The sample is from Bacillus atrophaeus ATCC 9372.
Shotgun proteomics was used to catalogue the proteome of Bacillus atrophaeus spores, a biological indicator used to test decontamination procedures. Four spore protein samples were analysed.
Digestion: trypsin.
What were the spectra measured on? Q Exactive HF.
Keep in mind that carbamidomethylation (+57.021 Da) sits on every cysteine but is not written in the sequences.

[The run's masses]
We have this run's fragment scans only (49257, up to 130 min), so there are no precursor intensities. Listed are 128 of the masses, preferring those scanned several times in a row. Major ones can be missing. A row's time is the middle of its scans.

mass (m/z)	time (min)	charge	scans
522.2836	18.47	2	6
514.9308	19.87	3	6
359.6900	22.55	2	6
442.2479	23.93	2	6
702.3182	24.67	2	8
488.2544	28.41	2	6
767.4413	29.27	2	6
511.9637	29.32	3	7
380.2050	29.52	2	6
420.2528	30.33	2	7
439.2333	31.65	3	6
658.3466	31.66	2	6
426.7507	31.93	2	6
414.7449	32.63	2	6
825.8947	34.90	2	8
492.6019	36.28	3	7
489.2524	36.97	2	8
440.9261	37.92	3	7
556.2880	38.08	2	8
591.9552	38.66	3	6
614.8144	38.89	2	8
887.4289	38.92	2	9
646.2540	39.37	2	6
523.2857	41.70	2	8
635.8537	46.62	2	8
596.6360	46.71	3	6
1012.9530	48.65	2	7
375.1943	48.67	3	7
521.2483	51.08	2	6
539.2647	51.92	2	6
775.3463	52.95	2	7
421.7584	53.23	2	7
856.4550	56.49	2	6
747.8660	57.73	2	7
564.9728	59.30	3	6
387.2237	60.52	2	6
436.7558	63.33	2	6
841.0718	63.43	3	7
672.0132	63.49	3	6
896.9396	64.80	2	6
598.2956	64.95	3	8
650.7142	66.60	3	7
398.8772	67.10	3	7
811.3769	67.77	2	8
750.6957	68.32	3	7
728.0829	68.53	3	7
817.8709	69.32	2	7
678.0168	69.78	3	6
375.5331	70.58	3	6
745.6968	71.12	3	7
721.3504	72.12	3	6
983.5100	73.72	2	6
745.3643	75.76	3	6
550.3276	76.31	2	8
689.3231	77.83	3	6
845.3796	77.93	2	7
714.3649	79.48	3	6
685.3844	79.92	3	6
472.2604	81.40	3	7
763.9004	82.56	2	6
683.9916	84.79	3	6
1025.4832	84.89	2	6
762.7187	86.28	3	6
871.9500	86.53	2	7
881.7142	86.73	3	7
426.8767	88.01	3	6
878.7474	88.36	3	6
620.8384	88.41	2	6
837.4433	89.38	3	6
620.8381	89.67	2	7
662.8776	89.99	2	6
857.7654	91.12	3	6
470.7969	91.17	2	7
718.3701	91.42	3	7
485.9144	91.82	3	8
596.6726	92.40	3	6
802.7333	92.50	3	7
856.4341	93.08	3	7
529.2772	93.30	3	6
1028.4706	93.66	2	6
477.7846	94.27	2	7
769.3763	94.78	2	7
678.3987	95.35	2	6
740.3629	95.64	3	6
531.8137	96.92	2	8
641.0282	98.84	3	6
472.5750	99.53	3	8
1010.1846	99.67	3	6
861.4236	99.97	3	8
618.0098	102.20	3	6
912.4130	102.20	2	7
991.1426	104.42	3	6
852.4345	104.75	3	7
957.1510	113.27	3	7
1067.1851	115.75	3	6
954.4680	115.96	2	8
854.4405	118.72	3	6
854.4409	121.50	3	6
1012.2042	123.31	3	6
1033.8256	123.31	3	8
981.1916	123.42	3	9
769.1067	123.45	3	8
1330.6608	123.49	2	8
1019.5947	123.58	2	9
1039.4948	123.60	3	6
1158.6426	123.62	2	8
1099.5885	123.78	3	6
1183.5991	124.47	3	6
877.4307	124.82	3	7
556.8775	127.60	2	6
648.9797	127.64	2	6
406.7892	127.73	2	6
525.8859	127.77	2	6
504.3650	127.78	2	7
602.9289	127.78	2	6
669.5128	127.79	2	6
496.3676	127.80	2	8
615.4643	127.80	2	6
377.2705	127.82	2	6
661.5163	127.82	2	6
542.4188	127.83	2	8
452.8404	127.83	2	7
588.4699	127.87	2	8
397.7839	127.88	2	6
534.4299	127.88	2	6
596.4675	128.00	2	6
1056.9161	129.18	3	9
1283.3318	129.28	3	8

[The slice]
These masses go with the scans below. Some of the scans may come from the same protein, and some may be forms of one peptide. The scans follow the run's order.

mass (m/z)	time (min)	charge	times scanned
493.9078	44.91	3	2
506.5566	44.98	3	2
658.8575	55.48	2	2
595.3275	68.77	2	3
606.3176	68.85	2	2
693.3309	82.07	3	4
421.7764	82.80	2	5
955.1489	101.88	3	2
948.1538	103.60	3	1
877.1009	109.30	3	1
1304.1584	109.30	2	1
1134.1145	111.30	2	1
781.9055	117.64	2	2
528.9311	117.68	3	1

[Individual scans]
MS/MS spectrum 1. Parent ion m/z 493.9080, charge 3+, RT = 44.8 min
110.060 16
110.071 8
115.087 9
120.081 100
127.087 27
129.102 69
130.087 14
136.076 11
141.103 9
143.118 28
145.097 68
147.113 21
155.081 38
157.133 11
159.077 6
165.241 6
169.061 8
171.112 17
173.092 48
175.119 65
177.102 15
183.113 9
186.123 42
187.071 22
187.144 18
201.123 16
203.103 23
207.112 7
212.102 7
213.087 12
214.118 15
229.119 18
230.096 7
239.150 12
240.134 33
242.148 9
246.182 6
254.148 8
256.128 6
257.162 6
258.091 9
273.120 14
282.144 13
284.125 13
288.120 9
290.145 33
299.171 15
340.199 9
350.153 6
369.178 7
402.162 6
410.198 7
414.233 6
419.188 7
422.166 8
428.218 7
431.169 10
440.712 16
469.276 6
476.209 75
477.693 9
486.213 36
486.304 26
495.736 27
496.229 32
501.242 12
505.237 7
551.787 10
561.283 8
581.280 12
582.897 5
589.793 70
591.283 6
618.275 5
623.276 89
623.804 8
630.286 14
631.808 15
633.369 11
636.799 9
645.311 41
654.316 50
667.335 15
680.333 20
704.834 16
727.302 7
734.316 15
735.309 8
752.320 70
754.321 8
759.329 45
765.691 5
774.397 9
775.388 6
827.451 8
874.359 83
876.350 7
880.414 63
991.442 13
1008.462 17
Sequences that fit:
1) ATEGLQKEFGEDR, probability 0.99
Source protein: Pyruvate dehydrogenase (E1 subunit beta) (BATR1942_05065, A0ABN3ZBK5)
Peak identities: 175.119 [y(1)]; 290.145 [y(2)]; 419.188 [y(3)]; 476.209 [y(4)]; 623.276 [y(5)]; 752.320 [y(6)]; 880.414 [y(7)]; 440.712 [y(7)(2+)]; 561.283 [y(9)(2+)]; 589.793 [y(10)(2+)]; 654.316 [y(11)(2+)]; 704.834 [y(12)(2+)]; 173.092 [b(2)]; 273.120 [y(2)-17]; 402.162 [y(3)-17]; 230.096 [y(4)-17(2+)]; 734.316 [y(6)-18]; 991.442 [y(8)-17]; 495.736 [y(8)-18(2+)]; 496.229 [y(8)-17(2+)]; 581.280 [y(10)-17(2+)]; 645.311 [y(11)-18(2+)]; 155.081 [b(2)-18]; 284.125 [b(3)-18]; 145.097 [a(2)]; 143.118 [internal-GL-28]; 159.077 [internal-EG-28]; 169.061 [internal-EG-18]; 171.112 [internal-GL]; 187.071 [internal-EG]; 242.148 [internal-LQ]; 257.162 [internal-QK]; 288.120 [internal-TEG]; 299.171 [internal-GLQ]; 120.081 [imm(F)]

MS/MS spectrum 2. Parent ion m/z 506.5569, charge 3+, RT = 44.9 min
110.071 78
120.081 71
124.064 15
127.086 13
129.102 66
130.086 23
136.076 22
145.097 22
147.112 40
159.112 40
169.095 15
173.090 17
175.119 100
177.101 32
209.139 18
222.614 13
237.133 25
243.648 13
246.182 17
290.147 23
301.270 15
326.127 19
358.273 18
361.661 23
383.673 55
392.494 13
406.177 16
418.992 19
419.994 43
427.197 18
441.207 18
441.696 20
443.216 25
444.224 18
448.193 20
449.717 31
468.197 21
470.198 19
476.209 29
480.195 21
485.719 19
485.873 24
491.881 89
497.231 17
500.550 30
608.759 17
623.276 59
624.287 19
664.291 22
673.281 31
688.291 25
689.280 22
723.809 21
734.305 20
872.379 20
Against scan 1, this peptide measures about 37.95 Da heavier. Shared peaks include that scan's b(2), y(1), y(2), y(4) and y(5). Moved by the same mass, divided by the ion's charge: scan 1's y(10)(2+) to 608.759, y(11)(2+) to 673.281, y(12)(2+) to 723.809.
Sequences that fit:
1) ATEGLQKEFGEDR plus a calcium ion in place of two protons (+37.947 Da), site not determined, probability 0.90
Source protein: Pyruvate dehydrogenase (E1 subunit beta) (BATR1942_05065, A0ABN3ZBK5)
Peak identities: 175.119 [y(1)]; 290.147 [y(2)]; 476.209 [y(4)]; 623.276 [y(5)]; 608.759 [y(10)(2+)]; 406.177 [y(10)(3+)]; 673.281 [y(11)(2+)]; 723.809 [y(12)(2+)]; 173.090 [b(2)]; 448.193 [b(8)(2+)]; 664.291 [y(11)-18(2+)]; 145.097 [a(2)]; 500.550 [prec-18(3+)]; 120.081 [imm(F)]

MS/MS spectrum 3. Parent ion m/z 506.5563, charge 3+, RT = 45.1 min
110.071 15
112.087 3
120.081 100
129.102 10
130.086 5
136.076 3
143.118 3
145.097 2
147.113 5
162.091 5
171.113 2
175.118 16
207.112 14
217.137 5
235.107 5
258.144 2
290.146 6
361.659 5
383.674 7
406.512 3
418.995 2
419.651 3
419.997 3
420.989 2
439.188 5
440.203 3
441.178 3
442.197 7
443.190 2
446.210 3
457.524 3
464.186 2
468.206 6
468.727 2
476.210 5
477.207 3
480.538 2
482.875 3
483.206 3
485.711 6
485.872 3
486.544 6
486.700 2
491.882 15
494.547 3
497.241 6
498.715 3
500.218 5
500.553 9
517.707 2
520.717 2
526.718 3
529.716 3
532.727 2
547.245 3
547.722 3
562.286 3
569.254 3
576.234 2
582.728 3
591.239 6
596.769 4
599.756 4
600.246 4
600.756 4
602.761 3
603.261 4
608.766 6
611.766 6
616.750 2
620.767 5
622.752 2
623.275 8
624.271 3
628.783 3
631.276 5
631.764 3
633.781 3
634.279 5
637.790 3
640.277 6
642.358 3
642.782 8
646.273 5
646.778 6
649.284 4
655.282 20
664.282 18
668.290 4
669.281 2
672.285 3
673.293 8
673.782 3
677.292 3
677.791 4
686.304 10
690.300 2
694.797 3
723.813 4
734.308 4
The same precursor as scan 2 and at about the same time. Recurring here: that scan's y(1), y(2), y(4), y(5), y(10)(2+), y(11)(2+) and y(12)(2+).
Sequences that fit:
1) ATEGLQKEFGEDR + a calcium ion in place of two protons (+37.947 Da) (site open), probability 0.90
Source protein: Pyruvate dehydrogenase (E1 subunit beta) (BATR1942_05065, A0ABN3ZBK5)
Peak identities: 175.118 [y(1)]; 290.146 [y(2)]; 476.210 [y(4)]; 623.275 [y(5)]; 608.766 [y(10)(2+)]; 673.293 [y(11)(2+)]; 723.813 [y(12)(2+)]; 482.875 [y(12)(3+)]; 672.285 [b(12)(2+)]; 599.756 [y(10)-18(2+)]; 600.246 [y(10)-17(2+)]; 664.282 [y(11)-18(2+)]; 439.188 [b(8)-18(2+)]; 145.097 [a(2)]; 500.553 [prec-18(3+)]; 112.087 [imm(R-17)]; 120.081 [imm(F)]; 483.206 [y(12)(3+) M+1]

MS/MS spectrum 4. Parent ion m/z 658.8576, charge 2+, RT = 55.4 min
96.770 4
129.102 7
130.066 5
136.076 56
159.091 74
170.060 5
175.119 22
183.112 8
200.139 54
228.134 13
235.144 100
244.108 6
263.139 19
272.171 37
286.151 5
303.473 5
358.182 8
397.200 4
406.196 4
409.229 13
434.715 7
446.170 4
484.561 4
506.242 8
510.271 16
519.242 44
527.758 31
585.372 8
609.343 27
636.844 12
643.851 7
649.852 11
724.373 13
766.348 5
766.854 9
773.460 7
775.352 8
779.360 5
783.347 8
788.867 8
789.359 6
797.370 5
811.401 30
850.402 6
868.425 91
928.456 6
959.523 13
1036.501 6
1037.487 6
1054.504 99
Sequences that fit:
1) SGGRWTSPVTIR, probability 0.90
Source protein: Pyruvate dehydrogenase (E1 subunit beta) (BATR1942_05065, A0ABN3ZBK5)
Peak identities: 175.119 [y(1)]; 585.372 [y(5)]; 773.460 [y(7)]; 959.523 [y(8)]; 358.182 [b(4)]; 928.456 [b(9)]; 406.196 [b(8)-18(2+)]; 649.852 [prec-18(2+)]; 159.091 [imm(W)]
Further peaks fit a co-eluting peptide: YVWGSDVTHPR (2+, m/z 658.82): 263.139 [b(2)]; 272.171 [y(2)]; 409.229 [y(3)]; 506.242 [b(4)]; 609.343 [y(5)]; 724.373 [y(6)]; 811.401 [y(7)]; 868.425 [y(8)]; 1054.504 [y(9)]

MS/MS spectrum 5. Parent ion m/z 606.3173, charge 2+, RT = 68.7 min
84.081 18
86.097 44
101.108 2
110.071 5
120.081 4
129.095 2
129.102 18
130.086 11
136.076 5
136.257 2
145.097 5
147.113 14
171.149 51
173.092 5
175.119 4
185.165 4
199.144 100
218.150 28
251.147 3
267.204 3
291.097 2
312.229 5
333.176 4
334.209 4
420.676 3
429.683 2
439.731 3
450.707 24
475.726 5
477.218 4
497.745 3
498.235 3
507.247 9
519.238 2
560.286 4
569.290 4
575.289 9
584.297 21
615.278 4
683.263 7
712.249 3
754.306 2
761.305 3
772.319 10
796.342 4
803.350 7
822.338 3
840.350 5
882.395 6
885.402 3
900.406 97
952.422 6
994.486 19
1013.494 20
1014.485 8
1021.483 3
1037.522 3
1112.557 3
Sequences that fit:
1) VVIPSTPYDAK with a sodium ion in place of a proton (+21.982 Da) (unlocalised), probability 0.90
Source protein: Pyruvate dehydrogenase (E1 subunit beta) (BATR1942_05065, A0ABN3ZBK5)
Peak identities: 147.113 [y(1)]; 218.150 [y(2)]; 615.278 [y(5)]; 803.350 [y(7)]; 900.406 [y(8)]; 450.707 [y(8)(2+)]; 1013.494 [y(9)]; 507.247 [y(9)(2+)]; 1112.557 [y(10)]; 199.144 [b(2)]; 312.229 [b(3)]; 994.486 [b(9)]; 129.102 [y(1)-18]; 130.086 [y(1)-17]; 882.395 [y(8)-18]; 171.149 [a(2)]; 683.263 [internal-PSTPYD[Cation:Na]]; 84.081 [imm(K-17)]; 86.097 [imm(L/I)]; 101.108 [imm(K)]; 136.076 [imm(Y)]

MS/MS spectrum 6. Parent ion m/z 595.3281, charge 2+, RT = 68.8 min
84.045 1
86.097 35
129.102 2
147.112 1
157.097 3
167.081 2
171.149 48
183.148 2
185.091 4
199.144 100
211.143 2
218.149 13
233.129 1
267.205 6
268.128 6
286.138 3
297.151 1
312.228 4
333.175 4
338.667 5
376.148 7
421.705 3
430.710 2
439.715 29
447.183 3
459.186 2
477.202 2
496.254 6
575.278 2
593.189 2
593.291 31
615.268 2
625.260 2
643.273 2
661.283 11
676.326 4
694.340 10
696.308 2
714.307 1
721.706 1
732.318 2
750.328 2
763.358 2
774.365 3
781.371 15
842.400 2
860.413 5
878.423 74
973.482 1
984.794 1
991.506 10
Compared with scan 5, this peptide measures about 21.98 Da lighter. Recurring here: that scan's b(2), b(3), y(1) and y(2). Moved by the same mass, divided by the ion's charge: scan 5's y(5) to 593.291, y(7) to 781.371, y(8) to 878.423, y(8)(2+) to 439.715, y(9) to 991.506.
Sequences that fit:
1) VVIPSTPYDAK, probability 0.99
Source protein: Pyruvate dehydrogenase (E1 subunit beta) (BATR1942_05065, A0ABN3ZBK5)
Peak identities: 147.112 [y(1)]; 218.149 [y(2)]; 333.175 [y(3)]; 593.291 [y(5)]; 297.151 [y(5)(2+)]; 694.340 [y(6)]; 781.371 [y(7)]; 878.423 [y(8)]; 439.715 [y(8)(2+)]; 991.506 [y(9)]; 496.254 [y(9)(2+)]; 199.144 [b(2)]; 312.228 [b(3)]; 129.102 [y(1)-18]; 575.278 [y(5)-18]; 676.326 [y(6)-18]; 338.667 [y(6)-18(2+)]; 763.358 [y(7)-18]; 860.413 [y(8)-18]; 430.710 [y(8)-18(2+)]; 171.149 [a(2)]; 157.097 [internal-PS-28]; 167.081 [internal-PS-18]; 183.148 [internal-IP-28]; 185.091 [internal-PS]; 211.143 [internal-IP]; 268.128 [internal-PST-18]; 286.138 [internal-PST]; 376.148 [internal-PYD]; 447.183 [internal-PYDA]; 661.283 [internal-PSTPYD]; 86.097 [imm(L/I)]

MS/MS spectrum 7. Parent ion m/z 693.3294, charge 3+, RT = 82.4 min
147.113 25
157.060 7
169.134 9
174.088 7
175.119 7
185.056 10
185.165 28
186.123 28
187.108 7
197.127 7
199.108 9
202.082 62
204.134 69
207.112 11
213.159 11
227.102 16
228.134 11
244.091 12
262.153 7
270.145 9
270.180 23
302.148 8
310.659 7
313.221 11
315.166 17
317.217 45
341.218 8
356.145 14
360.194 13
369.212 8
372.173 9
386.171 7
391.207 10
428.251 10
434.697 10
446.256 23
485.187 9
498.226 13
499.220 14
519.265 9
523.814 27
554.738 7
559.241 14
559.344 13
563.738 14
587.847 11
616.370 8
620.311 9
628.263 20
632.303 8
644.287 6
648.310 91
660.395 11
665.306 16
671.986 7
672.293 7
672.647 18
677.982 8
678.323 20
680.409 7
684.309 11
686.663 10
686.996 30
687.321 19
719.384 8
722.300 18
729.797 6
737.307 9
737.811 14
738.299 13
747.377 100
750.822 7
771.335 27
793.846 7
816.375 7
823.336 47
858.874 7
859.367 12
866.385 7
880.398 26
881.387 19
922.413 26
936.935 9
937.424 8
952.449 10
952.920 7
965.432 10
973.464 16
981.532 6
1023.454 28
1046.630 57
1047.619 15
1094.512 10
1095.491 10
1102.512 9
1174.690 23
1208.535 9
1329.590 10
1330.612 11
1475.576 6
Sequences that fit:
1) SFRQEVPEEEYTIELGK with an aluminium ion in place of three protons (+23.958 Da); the site is not settled, probability 0.90
Source protein: Pyruvate dehydrogenase (E1 subunit beta) (BATR1942_05065, A0ABN3ZBK5)
Peak identities: 147.113 [y(1)]; 204.134 [y(2)]; 317.217 [y(3)]; 446.256 [y(4)]; 559.344 [y(5)]; 660.395 [y(6)]; 391.207 [b(3)]; 519.265 [b(4)]; 771.335 [b(6)]; 386.171 [b(6)(2+)]; 434.697 [b(7)(2+)]; 499.220 [b(8)(2+)]; 563.738 [b(9)(2+)]; 628.263 [b(10)(2+)]; 881.387 [b(14)(2+)]; 186.123 [y(2)-18]; 187.108 [y(2)-17]; 428.251 [y(4)-18]; 554.738 [b(9)-18(2+)]; 207.112 [a(2)]; 687.321 [prec-18(3+)]; 356.145 [internal-PEE]; 485.187 [internal-PEEE]

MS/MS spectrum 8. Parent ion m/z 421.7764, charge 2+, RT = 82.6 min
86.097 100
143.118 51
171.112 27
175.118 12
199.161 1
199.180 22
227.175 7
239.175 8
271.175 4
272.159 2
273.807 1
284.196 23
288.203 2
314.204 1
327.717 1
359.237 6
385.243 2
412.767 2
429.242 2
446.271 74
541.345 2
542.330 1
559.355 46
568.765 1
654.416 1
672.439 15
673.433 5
Sequences that fit:
1) GLLISAIR, probability 0.99
Source protein: Pyruvate dehydrogenase (E1 subunit beta) (BATR1942_05065, A0ABN3ZBK5)
Peak identities: 175.118 [y(1)]; 288.203 [y(2)]; 359.237 [y(3)]; 446.271 [y(4)]; 559.355 [y(5)]; 672.439 [y(6)]; 171.112 [b(2)]; 284.196 [b(3)]; 271.175 [y(2)-17]; 429.242 [y(4)-17]; 541.345 [y(5)-18]; 542.330 [y(5)-17]; 327.717 [y(6)-18(2+)]; 143.118 [a(2)]; 412.767 [prec-18(2+)]; 199.180 [internal-LL-28]; 227.175 [internal-LL]; 272.159 [internal-ISA]; 314.204 [internal-LIS]; 385.243 [internal-LISA]; 86.097 [imm(L/I)]

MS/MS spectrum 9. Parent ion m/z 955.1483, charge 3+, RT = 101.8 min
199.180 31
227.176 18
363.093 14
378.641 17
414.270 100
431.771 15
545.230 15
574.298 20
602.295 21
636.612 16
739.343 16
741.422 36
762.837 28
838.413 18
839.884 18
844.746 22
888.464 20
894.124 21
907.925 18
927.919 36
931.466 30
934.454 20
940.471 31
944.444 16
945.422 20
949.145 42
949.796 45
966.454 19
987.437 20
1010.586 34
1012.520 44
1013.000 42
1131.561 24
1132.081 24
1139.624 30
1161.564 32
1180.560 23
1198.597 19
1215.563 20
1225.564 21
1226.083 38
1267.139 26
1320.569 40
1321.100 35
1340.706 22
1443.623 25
Sequences that fit:
1) SPFGGGVHTPELHADSLEGLVAQQPGLK with a sodium ion in place of a proton (+21.982 Da); the site is not settled, probability 0.40
2) none of these, probability 0.60
Source protein: Pyruvate dehydrogenase (E1 subunit beta) (BATR1942_05065, A0ABN3ZBK5), if the peptide is right
Peak identities: 414.270 [y(4)]; 741.422 [y(7)]; 1010.586 [y(10)]; 1139.624 [y(11)]; 888.464 [y(17)(2+)]; 1012.520 [y(19)(2+)]; 1131.561 [y(21)(2+)]; 602.295 [b(7)]; 739.343 [b(8)]; 762.837 [b(15)(2+)]; 1161.564 [b(23)(2+)]; 1225.564 [b(24)(2+)]; 574.298 [a(7)]; 949.145 [prec-18(3+)]

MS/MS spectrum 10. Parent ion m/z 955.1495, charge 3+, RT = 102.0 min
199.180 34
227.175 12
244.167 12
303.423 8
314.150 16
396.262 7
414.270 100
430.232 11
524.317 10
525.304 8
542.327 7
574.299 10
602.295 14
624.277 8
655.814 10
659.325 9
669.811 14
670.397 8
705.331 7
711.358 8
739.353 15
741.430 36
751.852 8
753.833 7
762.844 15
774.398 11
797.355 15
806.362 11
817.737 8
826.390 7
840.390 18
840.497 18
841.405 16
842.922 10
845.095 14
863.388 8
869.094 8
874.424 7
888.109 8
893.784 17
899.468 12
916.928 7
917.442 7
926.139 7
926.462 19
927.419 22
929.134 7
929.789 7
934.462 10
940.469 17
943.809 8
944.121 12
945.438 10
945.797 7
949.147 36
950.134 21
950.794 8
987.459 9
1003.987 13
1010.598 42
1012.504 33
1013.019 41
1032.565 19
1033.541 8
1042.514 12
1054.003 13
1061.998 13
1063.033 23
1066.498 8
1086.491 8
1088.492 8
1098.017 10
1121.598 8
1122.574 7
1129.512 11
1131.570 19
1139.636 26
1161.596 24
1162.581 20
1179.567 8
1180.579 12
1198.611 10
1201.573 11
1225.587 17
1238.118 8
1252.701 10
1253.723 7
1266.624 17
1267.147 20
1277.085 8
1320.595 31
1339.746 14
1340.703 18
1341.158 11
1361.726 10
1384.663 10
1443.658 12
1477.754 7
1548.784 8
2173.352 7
Sequences that fit:
1) SPFGGGVHTPELHADSLEGLVAQQPGLK + a sodium ion in place of a proton (+21.982 Da) (site open), probability 0.90
Source protein: Pyruvate dehydrogenase (E1 subunit beta) (BATR1942_05065, A0ABN3ZBK5)
Peak identities: 414.270 [y(4)]; 542.327 [y(5)]; 670.397 [y(6)]; 741.430 [y(7)]; 840.497 [y(8)]; 1010.598 [y(10)]; 1139.636 [y(11)]; 1252.701 [y(12)]; 1339.746 [y(13)]; 774.398 [y(15)(2+)]; 842.922 [y(16)(2+)]; 899.468 [y(17)(2+)]; 1012.504 [y(19)(2+)]; 1063.033 [y(20)(2+)]; 1131.570 [y(21)(2+)]; 1238.118 [y(24)(2+)]; 1266.624 [y(25)(2+)]; 893.784 [y(26)(3+)]; 926.139 [y(27)(3+)]; 602.295 [b(7)]; 739.353 [b(8)]; 840.390 [b(9)]; 1066.498 [b(11)]; 1179.567 [b(12)]; 762.844 [b(15)(2+)]; 806.362 [b(16)(2+)]; 927.419 [b(18)(2+)]; 1061.998 [b(21)(2+)]; 1225.587 [b(24)(2+)]; 525.304 [y(5)-17]; 1003.987 [y(19)-17(2+)]; 1122.574 [y(21)-18(2+)]; 314.150 [b(3)-18]; 753.833 [b(15)-18(2+)]; 797.355 [b(16)-18(2+)]; 574.299 [a(7)]; 711.358 [a(8)]; 949.147 [prec-18(3+)]

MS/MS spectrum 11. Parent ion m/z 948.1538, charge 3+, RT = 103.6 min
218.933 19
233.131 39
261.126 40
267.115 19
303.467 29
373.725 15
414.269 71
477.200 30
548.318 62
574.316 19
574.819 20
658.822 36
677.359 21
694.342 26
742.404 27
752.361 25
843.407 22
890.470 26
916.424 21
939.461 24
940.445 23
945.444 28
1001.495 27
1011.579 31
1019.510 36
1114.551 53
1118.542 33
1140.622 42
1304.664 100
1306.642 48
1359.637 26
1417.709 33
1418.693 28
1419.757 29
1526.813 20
Sequences that fit:
1) SPFGGGVHTPELHADSLEGLVAQQ[Deamidated]PGLK, probability 0.45
2) SPFGGGVHTPELHADSLEGLVAQ[Deamidated]QPGLK, probability 0.40
The peaks do not settle the modification site.
Source protein: Pyruvate dehydrogenase (E1 subunit beta) (BATR1942_05065, A0ABN3ZBK5)
Peak identities, taking the likeliest candidate: 414.269 [y(4)]; 742.404 [y(7)]; 1011.579 [y(10)]; 1140.622 [y(11)]; 1526.813 [y(15)]; 658.822 [b(13)(2+)]; 694.342 [b(14)(2+)]; 916.424 [b(18)(2+)]; 1001.495 [b(20)(2+)]

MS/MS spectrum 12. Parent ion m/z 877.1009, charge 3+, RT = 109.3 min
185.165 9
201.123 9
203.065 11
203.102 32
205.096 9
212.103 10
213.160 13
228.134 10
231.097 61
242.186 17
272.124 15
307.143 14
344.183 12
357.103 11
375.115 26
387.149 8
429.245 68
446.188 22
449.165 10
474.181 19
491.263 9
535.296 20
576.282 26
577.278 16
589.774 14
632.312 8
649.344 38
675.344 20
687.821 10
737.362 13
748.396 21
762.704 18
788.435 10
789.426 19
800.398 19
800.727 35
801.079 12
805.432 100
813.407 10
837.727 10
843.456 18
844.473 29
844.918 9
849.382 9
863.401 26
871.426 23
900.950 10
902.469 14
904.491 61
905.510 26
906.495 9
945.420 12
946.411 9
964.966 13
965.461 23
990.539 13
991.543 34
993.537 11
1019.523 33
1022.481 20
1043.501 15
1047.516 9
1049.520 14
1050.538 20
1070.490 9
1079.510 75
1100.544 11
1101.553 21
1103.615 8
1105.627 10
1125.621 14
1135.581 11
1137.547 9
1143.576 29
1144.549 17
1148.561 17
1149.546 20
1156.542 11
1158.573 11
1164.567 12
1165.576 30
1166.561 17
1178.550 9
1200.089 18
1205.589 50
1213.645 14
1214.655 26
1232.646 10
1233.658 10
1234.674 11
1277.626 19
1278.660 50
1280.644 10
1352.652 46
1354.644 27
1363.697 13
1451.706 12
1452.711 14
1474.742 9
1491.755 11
Sequences that fit:
1) TELKNDENVLVFGEDVGVNGGVFR, carrying a sodium ion in place of a proton (+21.982 Da) at an undetermined site, probability 0.90
Source protein: Pyruvate dehydrogenase (E1 subunit beta) (BATR1942_05065, A0ABN3ZBK5)
Peak identities: 535.296 [y(5)]; 649.344 [y(6)]; 748.396 [y(7)]; 805.432 [y(8)]; 904.491 [y(9)]; 1019.523 [y(10)]; 1148.561 [y(11)]; 1205.589 [y(12)]; 1352.652 [y(13)]; 1451.706 [y(14)]; 964.966 [y(18)(2+)]; 1022.481 [y(19)(2+)]; 1079.510 [y(20)(2+)]; 1143.576 [y(21)(2+)]; 762.704 [y(21)(3+)]; 1200.089 [y(22)(2+)]; 800.398 [y(22)(3+)]; 231.097 [b(2)]; 344.183 [b(3)]; 1178.550 [b(10)]; 589.774 [b(10)(2+)]; 1277.626 [b(11)]; 863.401 [b(15)(2+)]; 632.312 [y(6)-17]; 1070.490 [y(20)-18(2+)]; 203.102 [a(2)]; 871.426 [prec-17(3+)]; 272.124 [internal-DVG]; 449.165 [internal-FGED]; 800.727 [y(22)(3+) M+1]; 965.461 [y(18)(2+) M+1]; 1452.711 [y(14) M+1]

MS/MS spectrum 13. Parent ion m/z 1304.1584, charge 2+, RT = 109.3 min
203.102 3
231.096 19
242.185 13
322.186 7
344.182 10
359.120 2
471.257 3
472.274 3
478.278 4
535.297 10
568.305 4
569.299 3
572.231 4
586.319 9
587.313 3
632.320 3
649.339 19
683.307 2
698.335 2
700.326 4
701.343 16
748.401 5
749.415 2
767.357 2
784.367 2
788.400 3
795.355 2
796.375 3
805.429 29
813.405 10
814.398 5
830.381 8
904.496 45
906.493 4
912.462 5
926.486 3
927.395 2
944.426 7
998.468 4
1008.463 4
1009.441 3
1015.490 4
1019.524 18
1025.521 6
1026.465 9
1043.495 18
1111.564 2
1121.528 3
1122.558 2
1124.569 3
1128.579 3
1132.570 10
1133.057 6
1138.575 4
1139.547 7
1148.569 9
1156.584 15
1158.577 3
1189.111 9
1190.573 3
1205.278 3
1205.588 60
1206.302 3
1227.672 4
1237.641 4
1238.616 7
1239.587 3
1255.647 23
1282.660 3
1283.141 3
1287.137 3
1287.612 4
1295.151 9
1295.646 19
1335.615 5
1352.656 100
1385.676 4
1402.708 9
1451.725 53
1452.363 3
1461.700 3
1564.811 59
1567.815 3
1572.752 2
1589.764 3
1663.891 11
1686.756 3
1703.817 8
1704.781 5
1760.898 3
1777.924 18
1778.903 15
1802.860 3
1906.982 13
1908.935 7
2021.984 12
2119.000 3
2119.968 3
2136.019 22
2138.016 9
Compared with scan 12, this peptide measures about 21.98 Da lighter. The peaks in common include that scan's y(7), y(8), y(9), y(10), y(11), y(12), y(13) and y(14). Moved by the same mass, divided by the ion's charge: that scan's b(10) to 1156.584, b(11) to 1255.647, y(21)(2+) to 1132.570, y(22)(2+) to 1189.111.
Sequences that fit:
1) TELKNDENVLVFGEDVGVNGGVFR, probability 0.99
Source protein: Pyruvate dehydrogenase (E1 subunit beta) (BATR1942_05065, A0ABN3ZBK5)
Peak identities: 322.186 [y(2)]; 478.278 [y(4)]; 535.297 [y(5)]; 649.339 [y(6)]; 748.401 [y(7)]; 805.429 [y(8)]; 904.496 [y(9)]; 1019.524 [y(10)]; 1148.569 [y(11)]; 1205.588 [y(12)]; 1352.656 [y(13)]; 1451.725 [y(14)]; 1564.811 [y(15)]; 1663.891 [y(16)]; 1777.924 [y(17)]; 1906.982 [y(18)]; 2021.984 [y(19)]; 2136.019 [y(20)]; 1132.570 [y(21)(2+)]; 1189.111 [y(22)(2+)]; 231.096 [b(2)]; 344.182 [b(3)]; 472.274 [b(4)]; 586.319 [b(5)]; 701.343 [b(6)]; 830.381 [b(7)]; 944.426 [b(8)]; 1043.495 [b(9)]; 1156.584 [b(10)]; 1255.647 [b(11)]; 1402.708 [b(12)]; 1703.817 [b(15)]; 1802.860 [b(16)]; 632.320 [y(6)-17]; 788.400 [y(8)-17]; 1335.615 [y(13)-17]; 1760.898 [y(17)-17]; 2119.000 [y(20)-17]; 568.305 [b(5)-18]; 569.299 [b(5)-17]; 927.395 [b(8)-17]; 1026.465 [b(9)-17]; 1138.575 [b(10)-18]; 1139.547 [b(10)-17]; 1237.641 [b(11)-18]; 1238.616 [b(11)-17]; 1385.676 [b(12)-17]; 1686.756 [b(15)-17]; 203.102 [a(2)]; 1128.579 [a(10)]; 1295.151 [prec-18(2+)]; 1295.646 [prec-17(2+)]; 242.185 [internal-LK]; 359.120 [internal-NDE]; 471.257 [internal-LKND]

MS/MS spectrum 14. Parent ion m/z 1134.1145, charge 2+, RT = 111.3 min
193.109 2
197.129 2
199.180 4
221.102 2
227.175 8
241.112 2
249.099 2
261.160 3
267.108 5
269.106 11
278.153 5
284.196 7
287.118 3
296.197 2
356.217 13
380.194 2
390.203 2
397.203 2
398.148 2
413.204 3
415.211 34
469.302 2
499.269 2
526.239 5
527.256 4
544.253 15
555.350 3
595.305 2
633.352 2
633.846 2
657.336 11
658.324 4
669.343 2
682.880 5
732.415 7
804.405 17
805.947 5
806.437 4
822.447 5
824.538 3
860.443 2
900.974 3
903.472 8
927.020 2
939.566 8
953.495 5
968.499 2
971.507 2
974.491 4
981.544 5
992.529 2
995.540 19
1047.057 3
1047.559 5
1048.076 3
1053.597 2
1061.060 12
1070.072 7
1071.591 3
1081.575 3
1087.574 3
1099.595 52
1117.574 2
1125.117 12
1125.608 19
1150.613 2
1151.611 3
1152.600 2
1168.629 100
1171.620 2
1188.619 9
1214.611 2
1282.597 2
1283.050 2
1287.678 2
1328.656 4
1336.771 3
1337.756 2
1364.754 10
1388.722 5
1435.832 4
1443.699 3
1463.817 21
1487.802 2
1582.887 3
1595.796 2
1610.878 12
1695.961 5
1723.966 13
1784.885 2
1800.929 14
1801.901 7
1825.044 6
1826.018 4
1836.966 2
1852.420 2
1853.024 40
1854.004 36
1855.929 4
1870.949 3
Sequences that fit:
1) GLLISAIRDNDPVVFLEHMK, probability 0.99
Source protein: Pyruvate dehydrogenase (E1 subunit beta) (BATR1942_05065, A0ABN3ZBK5)
Peak identities: 278.153 [y(2)]; 415.211 [y(3)]; 544.253 [y(4)]; 657.336 [y(5)]; 804.405 [y(6)]; 903.472 [y(7)]; 1099.595 [y(9)]; 1214.611 [y(10)]; 1328.656 [y(11)]; 1443.699 [y(12)]; 1870.949 [y(16)]; 992.529 [y(17)(2+)]; 284.196 [b(3)]; 555.350 [b(6)]; 824.538 [b(8)]; 939.566 [b(9)]; 1053.597 [b(10)]; 1168.629 [b(11)]; 633.352 [b(12)(2+)]; 1364.754 [b(13)]; 682.880 [b(13)(2+)]; 1463.817 [b(14)]; 732.415 [b(14)(2+)]; 1610.878 [b(15)]; 805.947 [b(15)(2+)]; 1723.966 [b(16)]; 1853.024 [b(17)]; 927.020 [b(17)(2+)]; 995.540 [b(18)(2+)]; 1061.060 [b(19)(2+)]; 397.203 [y(3)-18]; 526.239 [y(4)-18]; 1081.575 [y(9)-18]; 1150.613 [b(11)-18]; 1151.611 [b(11)-17]; 1435.832 [a(14)]; 1582.887 [a(15)]; 1125.117 [prec-18(2+)]; 1125.608 [prec-17(2+)]; 197.129 [internal-PV]; 199.180 [internal-LL-28]; 227.175 [internal-LL]; 241.112 [internal-HM-28]; 249.099 [internal-EH-18]; 261.160 [internal-FL]; 267.108 [internal-EH]; 269.106 [internal-HM]; 296.197 [internal-PVV]; 380.194 [internal-LEH]; 390.203 [internal-FLE]; 398.148 [internal-EHM]

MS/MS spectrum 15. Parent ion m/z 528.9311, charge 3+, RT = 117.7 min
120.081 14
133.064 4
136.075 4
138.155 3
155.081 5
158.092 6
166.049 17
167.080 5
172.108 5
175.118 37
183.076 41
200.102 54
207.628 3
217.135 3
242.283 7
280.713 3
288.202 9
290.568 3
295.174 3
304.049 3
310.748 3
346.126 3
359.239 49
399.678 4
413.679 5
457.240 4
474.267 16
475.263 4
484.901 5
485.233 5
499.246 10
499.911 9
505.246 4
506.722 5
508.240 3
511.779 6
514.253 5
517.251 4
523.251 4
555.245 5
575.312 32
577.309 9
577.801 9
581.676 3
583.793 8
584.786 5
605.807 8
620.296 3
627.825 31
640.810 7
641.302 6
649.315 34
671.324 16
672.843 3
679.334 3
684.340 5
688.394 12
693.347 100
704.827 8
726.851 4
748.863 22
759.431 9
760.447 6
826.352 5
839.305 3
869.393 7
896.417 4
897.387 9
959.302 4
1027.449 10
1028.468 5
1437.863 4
Sequences that fit: unassigned

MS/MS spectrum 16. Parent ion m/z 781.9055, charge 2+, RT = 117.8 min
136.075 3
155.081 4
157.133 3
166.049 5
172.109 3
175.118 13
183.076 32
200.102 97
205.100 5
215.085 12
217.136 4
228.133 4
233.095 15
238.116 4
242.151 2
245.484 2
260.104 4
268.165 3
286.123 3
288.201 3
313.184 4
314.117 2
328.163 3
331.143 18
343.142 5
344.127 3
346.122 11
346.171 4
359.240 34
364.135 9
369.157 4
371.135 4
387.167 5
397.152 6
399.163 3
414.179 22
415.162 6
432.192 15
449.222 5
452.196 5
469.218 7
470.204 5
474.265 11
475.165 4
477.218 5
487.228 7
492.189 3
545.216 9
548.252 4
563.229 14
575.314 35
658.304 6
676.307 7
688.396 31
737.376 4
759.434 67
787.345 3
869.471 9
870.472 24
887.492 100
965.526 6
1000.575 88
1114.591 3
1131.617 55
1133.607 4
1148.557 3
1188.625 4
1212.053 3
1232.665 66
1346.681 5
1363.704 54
Sequences that fit:
1) AQMTMIQAITDALR, probability 0.99
Source protein: Pyruvate dehydrogenase (E1 subunit beta) (BATR1942_05065, A0ABN3ZBK5)
Peak identities: 175.118 [y(1)]; 288.201 [y(2)]; 359.240 [y(3)]; 474.265 [y(4)]; 575.314 [y(5)]; 688.396 [y(6)]; 759.434 [y(7)]; 887.492 [y(8)]; 1000.575 [y(9)]; 1131.617 [y(10)]; 1232.665 [y(11)]; 1363.704 [y(12)]; 200.102 [b(2)]; 331.143 [b(3)]; 432.192 [b(4)]; 563.229 [b(5)]; 676.307 [b(6)]; 870.472 [y(8)-17]; 1114.591 [y(10)-17]; 1346.681 [y(12)-17]; 737.376 [y(13)-18(2+)]; 183.076 [b(2)-17]; 314.117 [b(3)-17]; 414.179 [b(4)-18]; 415.162 [b(4)-17]; 545.216 [b(5)-18]; 658.304 [b(6)-18]; 787.345 [b(7)-17]; 172.109 [a(2)]; 205.100 [internal-MT-28]; 215.085 [internal-MT-18]; 233.095 [internal-MT]; 242.151 [internal-IQ]; 260.104 [internal-QM]; 313.184 [internal-IQA]; 346.122 [internal-MTM-18]; 364.135 [internal-MTM]; 477.218 [internal-MTMI]

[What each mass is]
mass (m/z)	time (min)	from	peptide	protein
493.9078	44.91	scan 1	ATEGLQKEFGEDR	Pyruvate dehydrogenase (E1 subunit beta) (A0ABN3ZBK5)
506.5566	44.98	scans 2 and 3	ATEGLQKEFGEDR with a calcium ion in place of two protons (+37.947 Da); the site is not settled	Pyruvate dehydrogenase (E1 subunit beta) (A0ABN3ZBK5)
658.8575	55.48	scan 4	SGGRWTSPVTIR	Pyruvate dehydrogenase (E1 subunit beta) (A0ABN3ZBK5)
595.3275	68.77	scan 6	VVIPSTPYDAK	Pyruvate dehydrogenase (E1 subunit beta) (A0ABN3ZBK5)
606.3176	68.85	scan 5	VVIPSTPYDAK + a sodium ion in place of a proton (+21.982 Da) (site open)	Pyruvate dehydrogenase (E1 subunit beta) (A0ABN3ZBK5)
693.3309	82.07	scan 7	SFRQEVPEEEYTIELGK with an aluminium ion in place of three protons (+23.958 Da) (unlocalised)	Pyruvate dehydrogenase (E1 subunit beta) (A0ABN3ZBK5)
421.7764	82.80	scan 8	GLLISAIR	Pyruvate dehydrogenase (E1 subunit beta) (A0ABN3ZBK5)
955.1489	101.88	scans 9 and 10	SPFGGGVHTPELHADSLEGLVAQQPGLK + a sodium ion in place of a proton (+21.982 Da) (site open)	Pyruvate dehydrogenase (E1 subunit beta) (A0ABN3ZBK5)
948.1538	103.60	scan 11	SPFGGGVHTPELHADSLEGLVAQQ[Deamidated]PGLK (site uncertain)	Pyruvate dehydrogenase (E1 subunit beta) (A0ABN3ZBK5)
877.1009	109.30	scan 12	TELKNDENVLVFGEDVGVNGGVFR with a sodium ion in place of a proton (+21.982 Da); the site is not settled	Pyruvate dehydrogenase (E1 subunit beta) (A0ABN3ZBK5)
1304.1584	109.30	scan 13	TELKNDENVLVFGEDVGVNGGVFR	Pyruvate dehydrogenase (E1 subunit beta) (A0ABN3ZBK5)
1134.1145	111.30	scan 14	GLLISAIRDNDPVVFLEHMK	Pyruvate dehydrogenase (E1 subunit beta) (A0ABN3ZBK5)
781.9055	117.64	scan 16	AQMTMIQAITDALR	Pyruvate dehydrogenase (E1 subunit beta) (A0ABN3ZBK5)
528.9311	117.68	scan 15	no label	-

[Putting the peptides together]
- Scans 1, 2, 3, 4, 5, 6, 7, 8, 10, 11, 12, 13, 14 and 16: 9 peptides of Pyruvate dehydrogenase (E1 subunit beta) (BATR1942_05065, A0ABN3ZBK5). These scans cover residues 2-52, 105-175 and 179-195 of its 325 residues. Scan 9 may belong here too.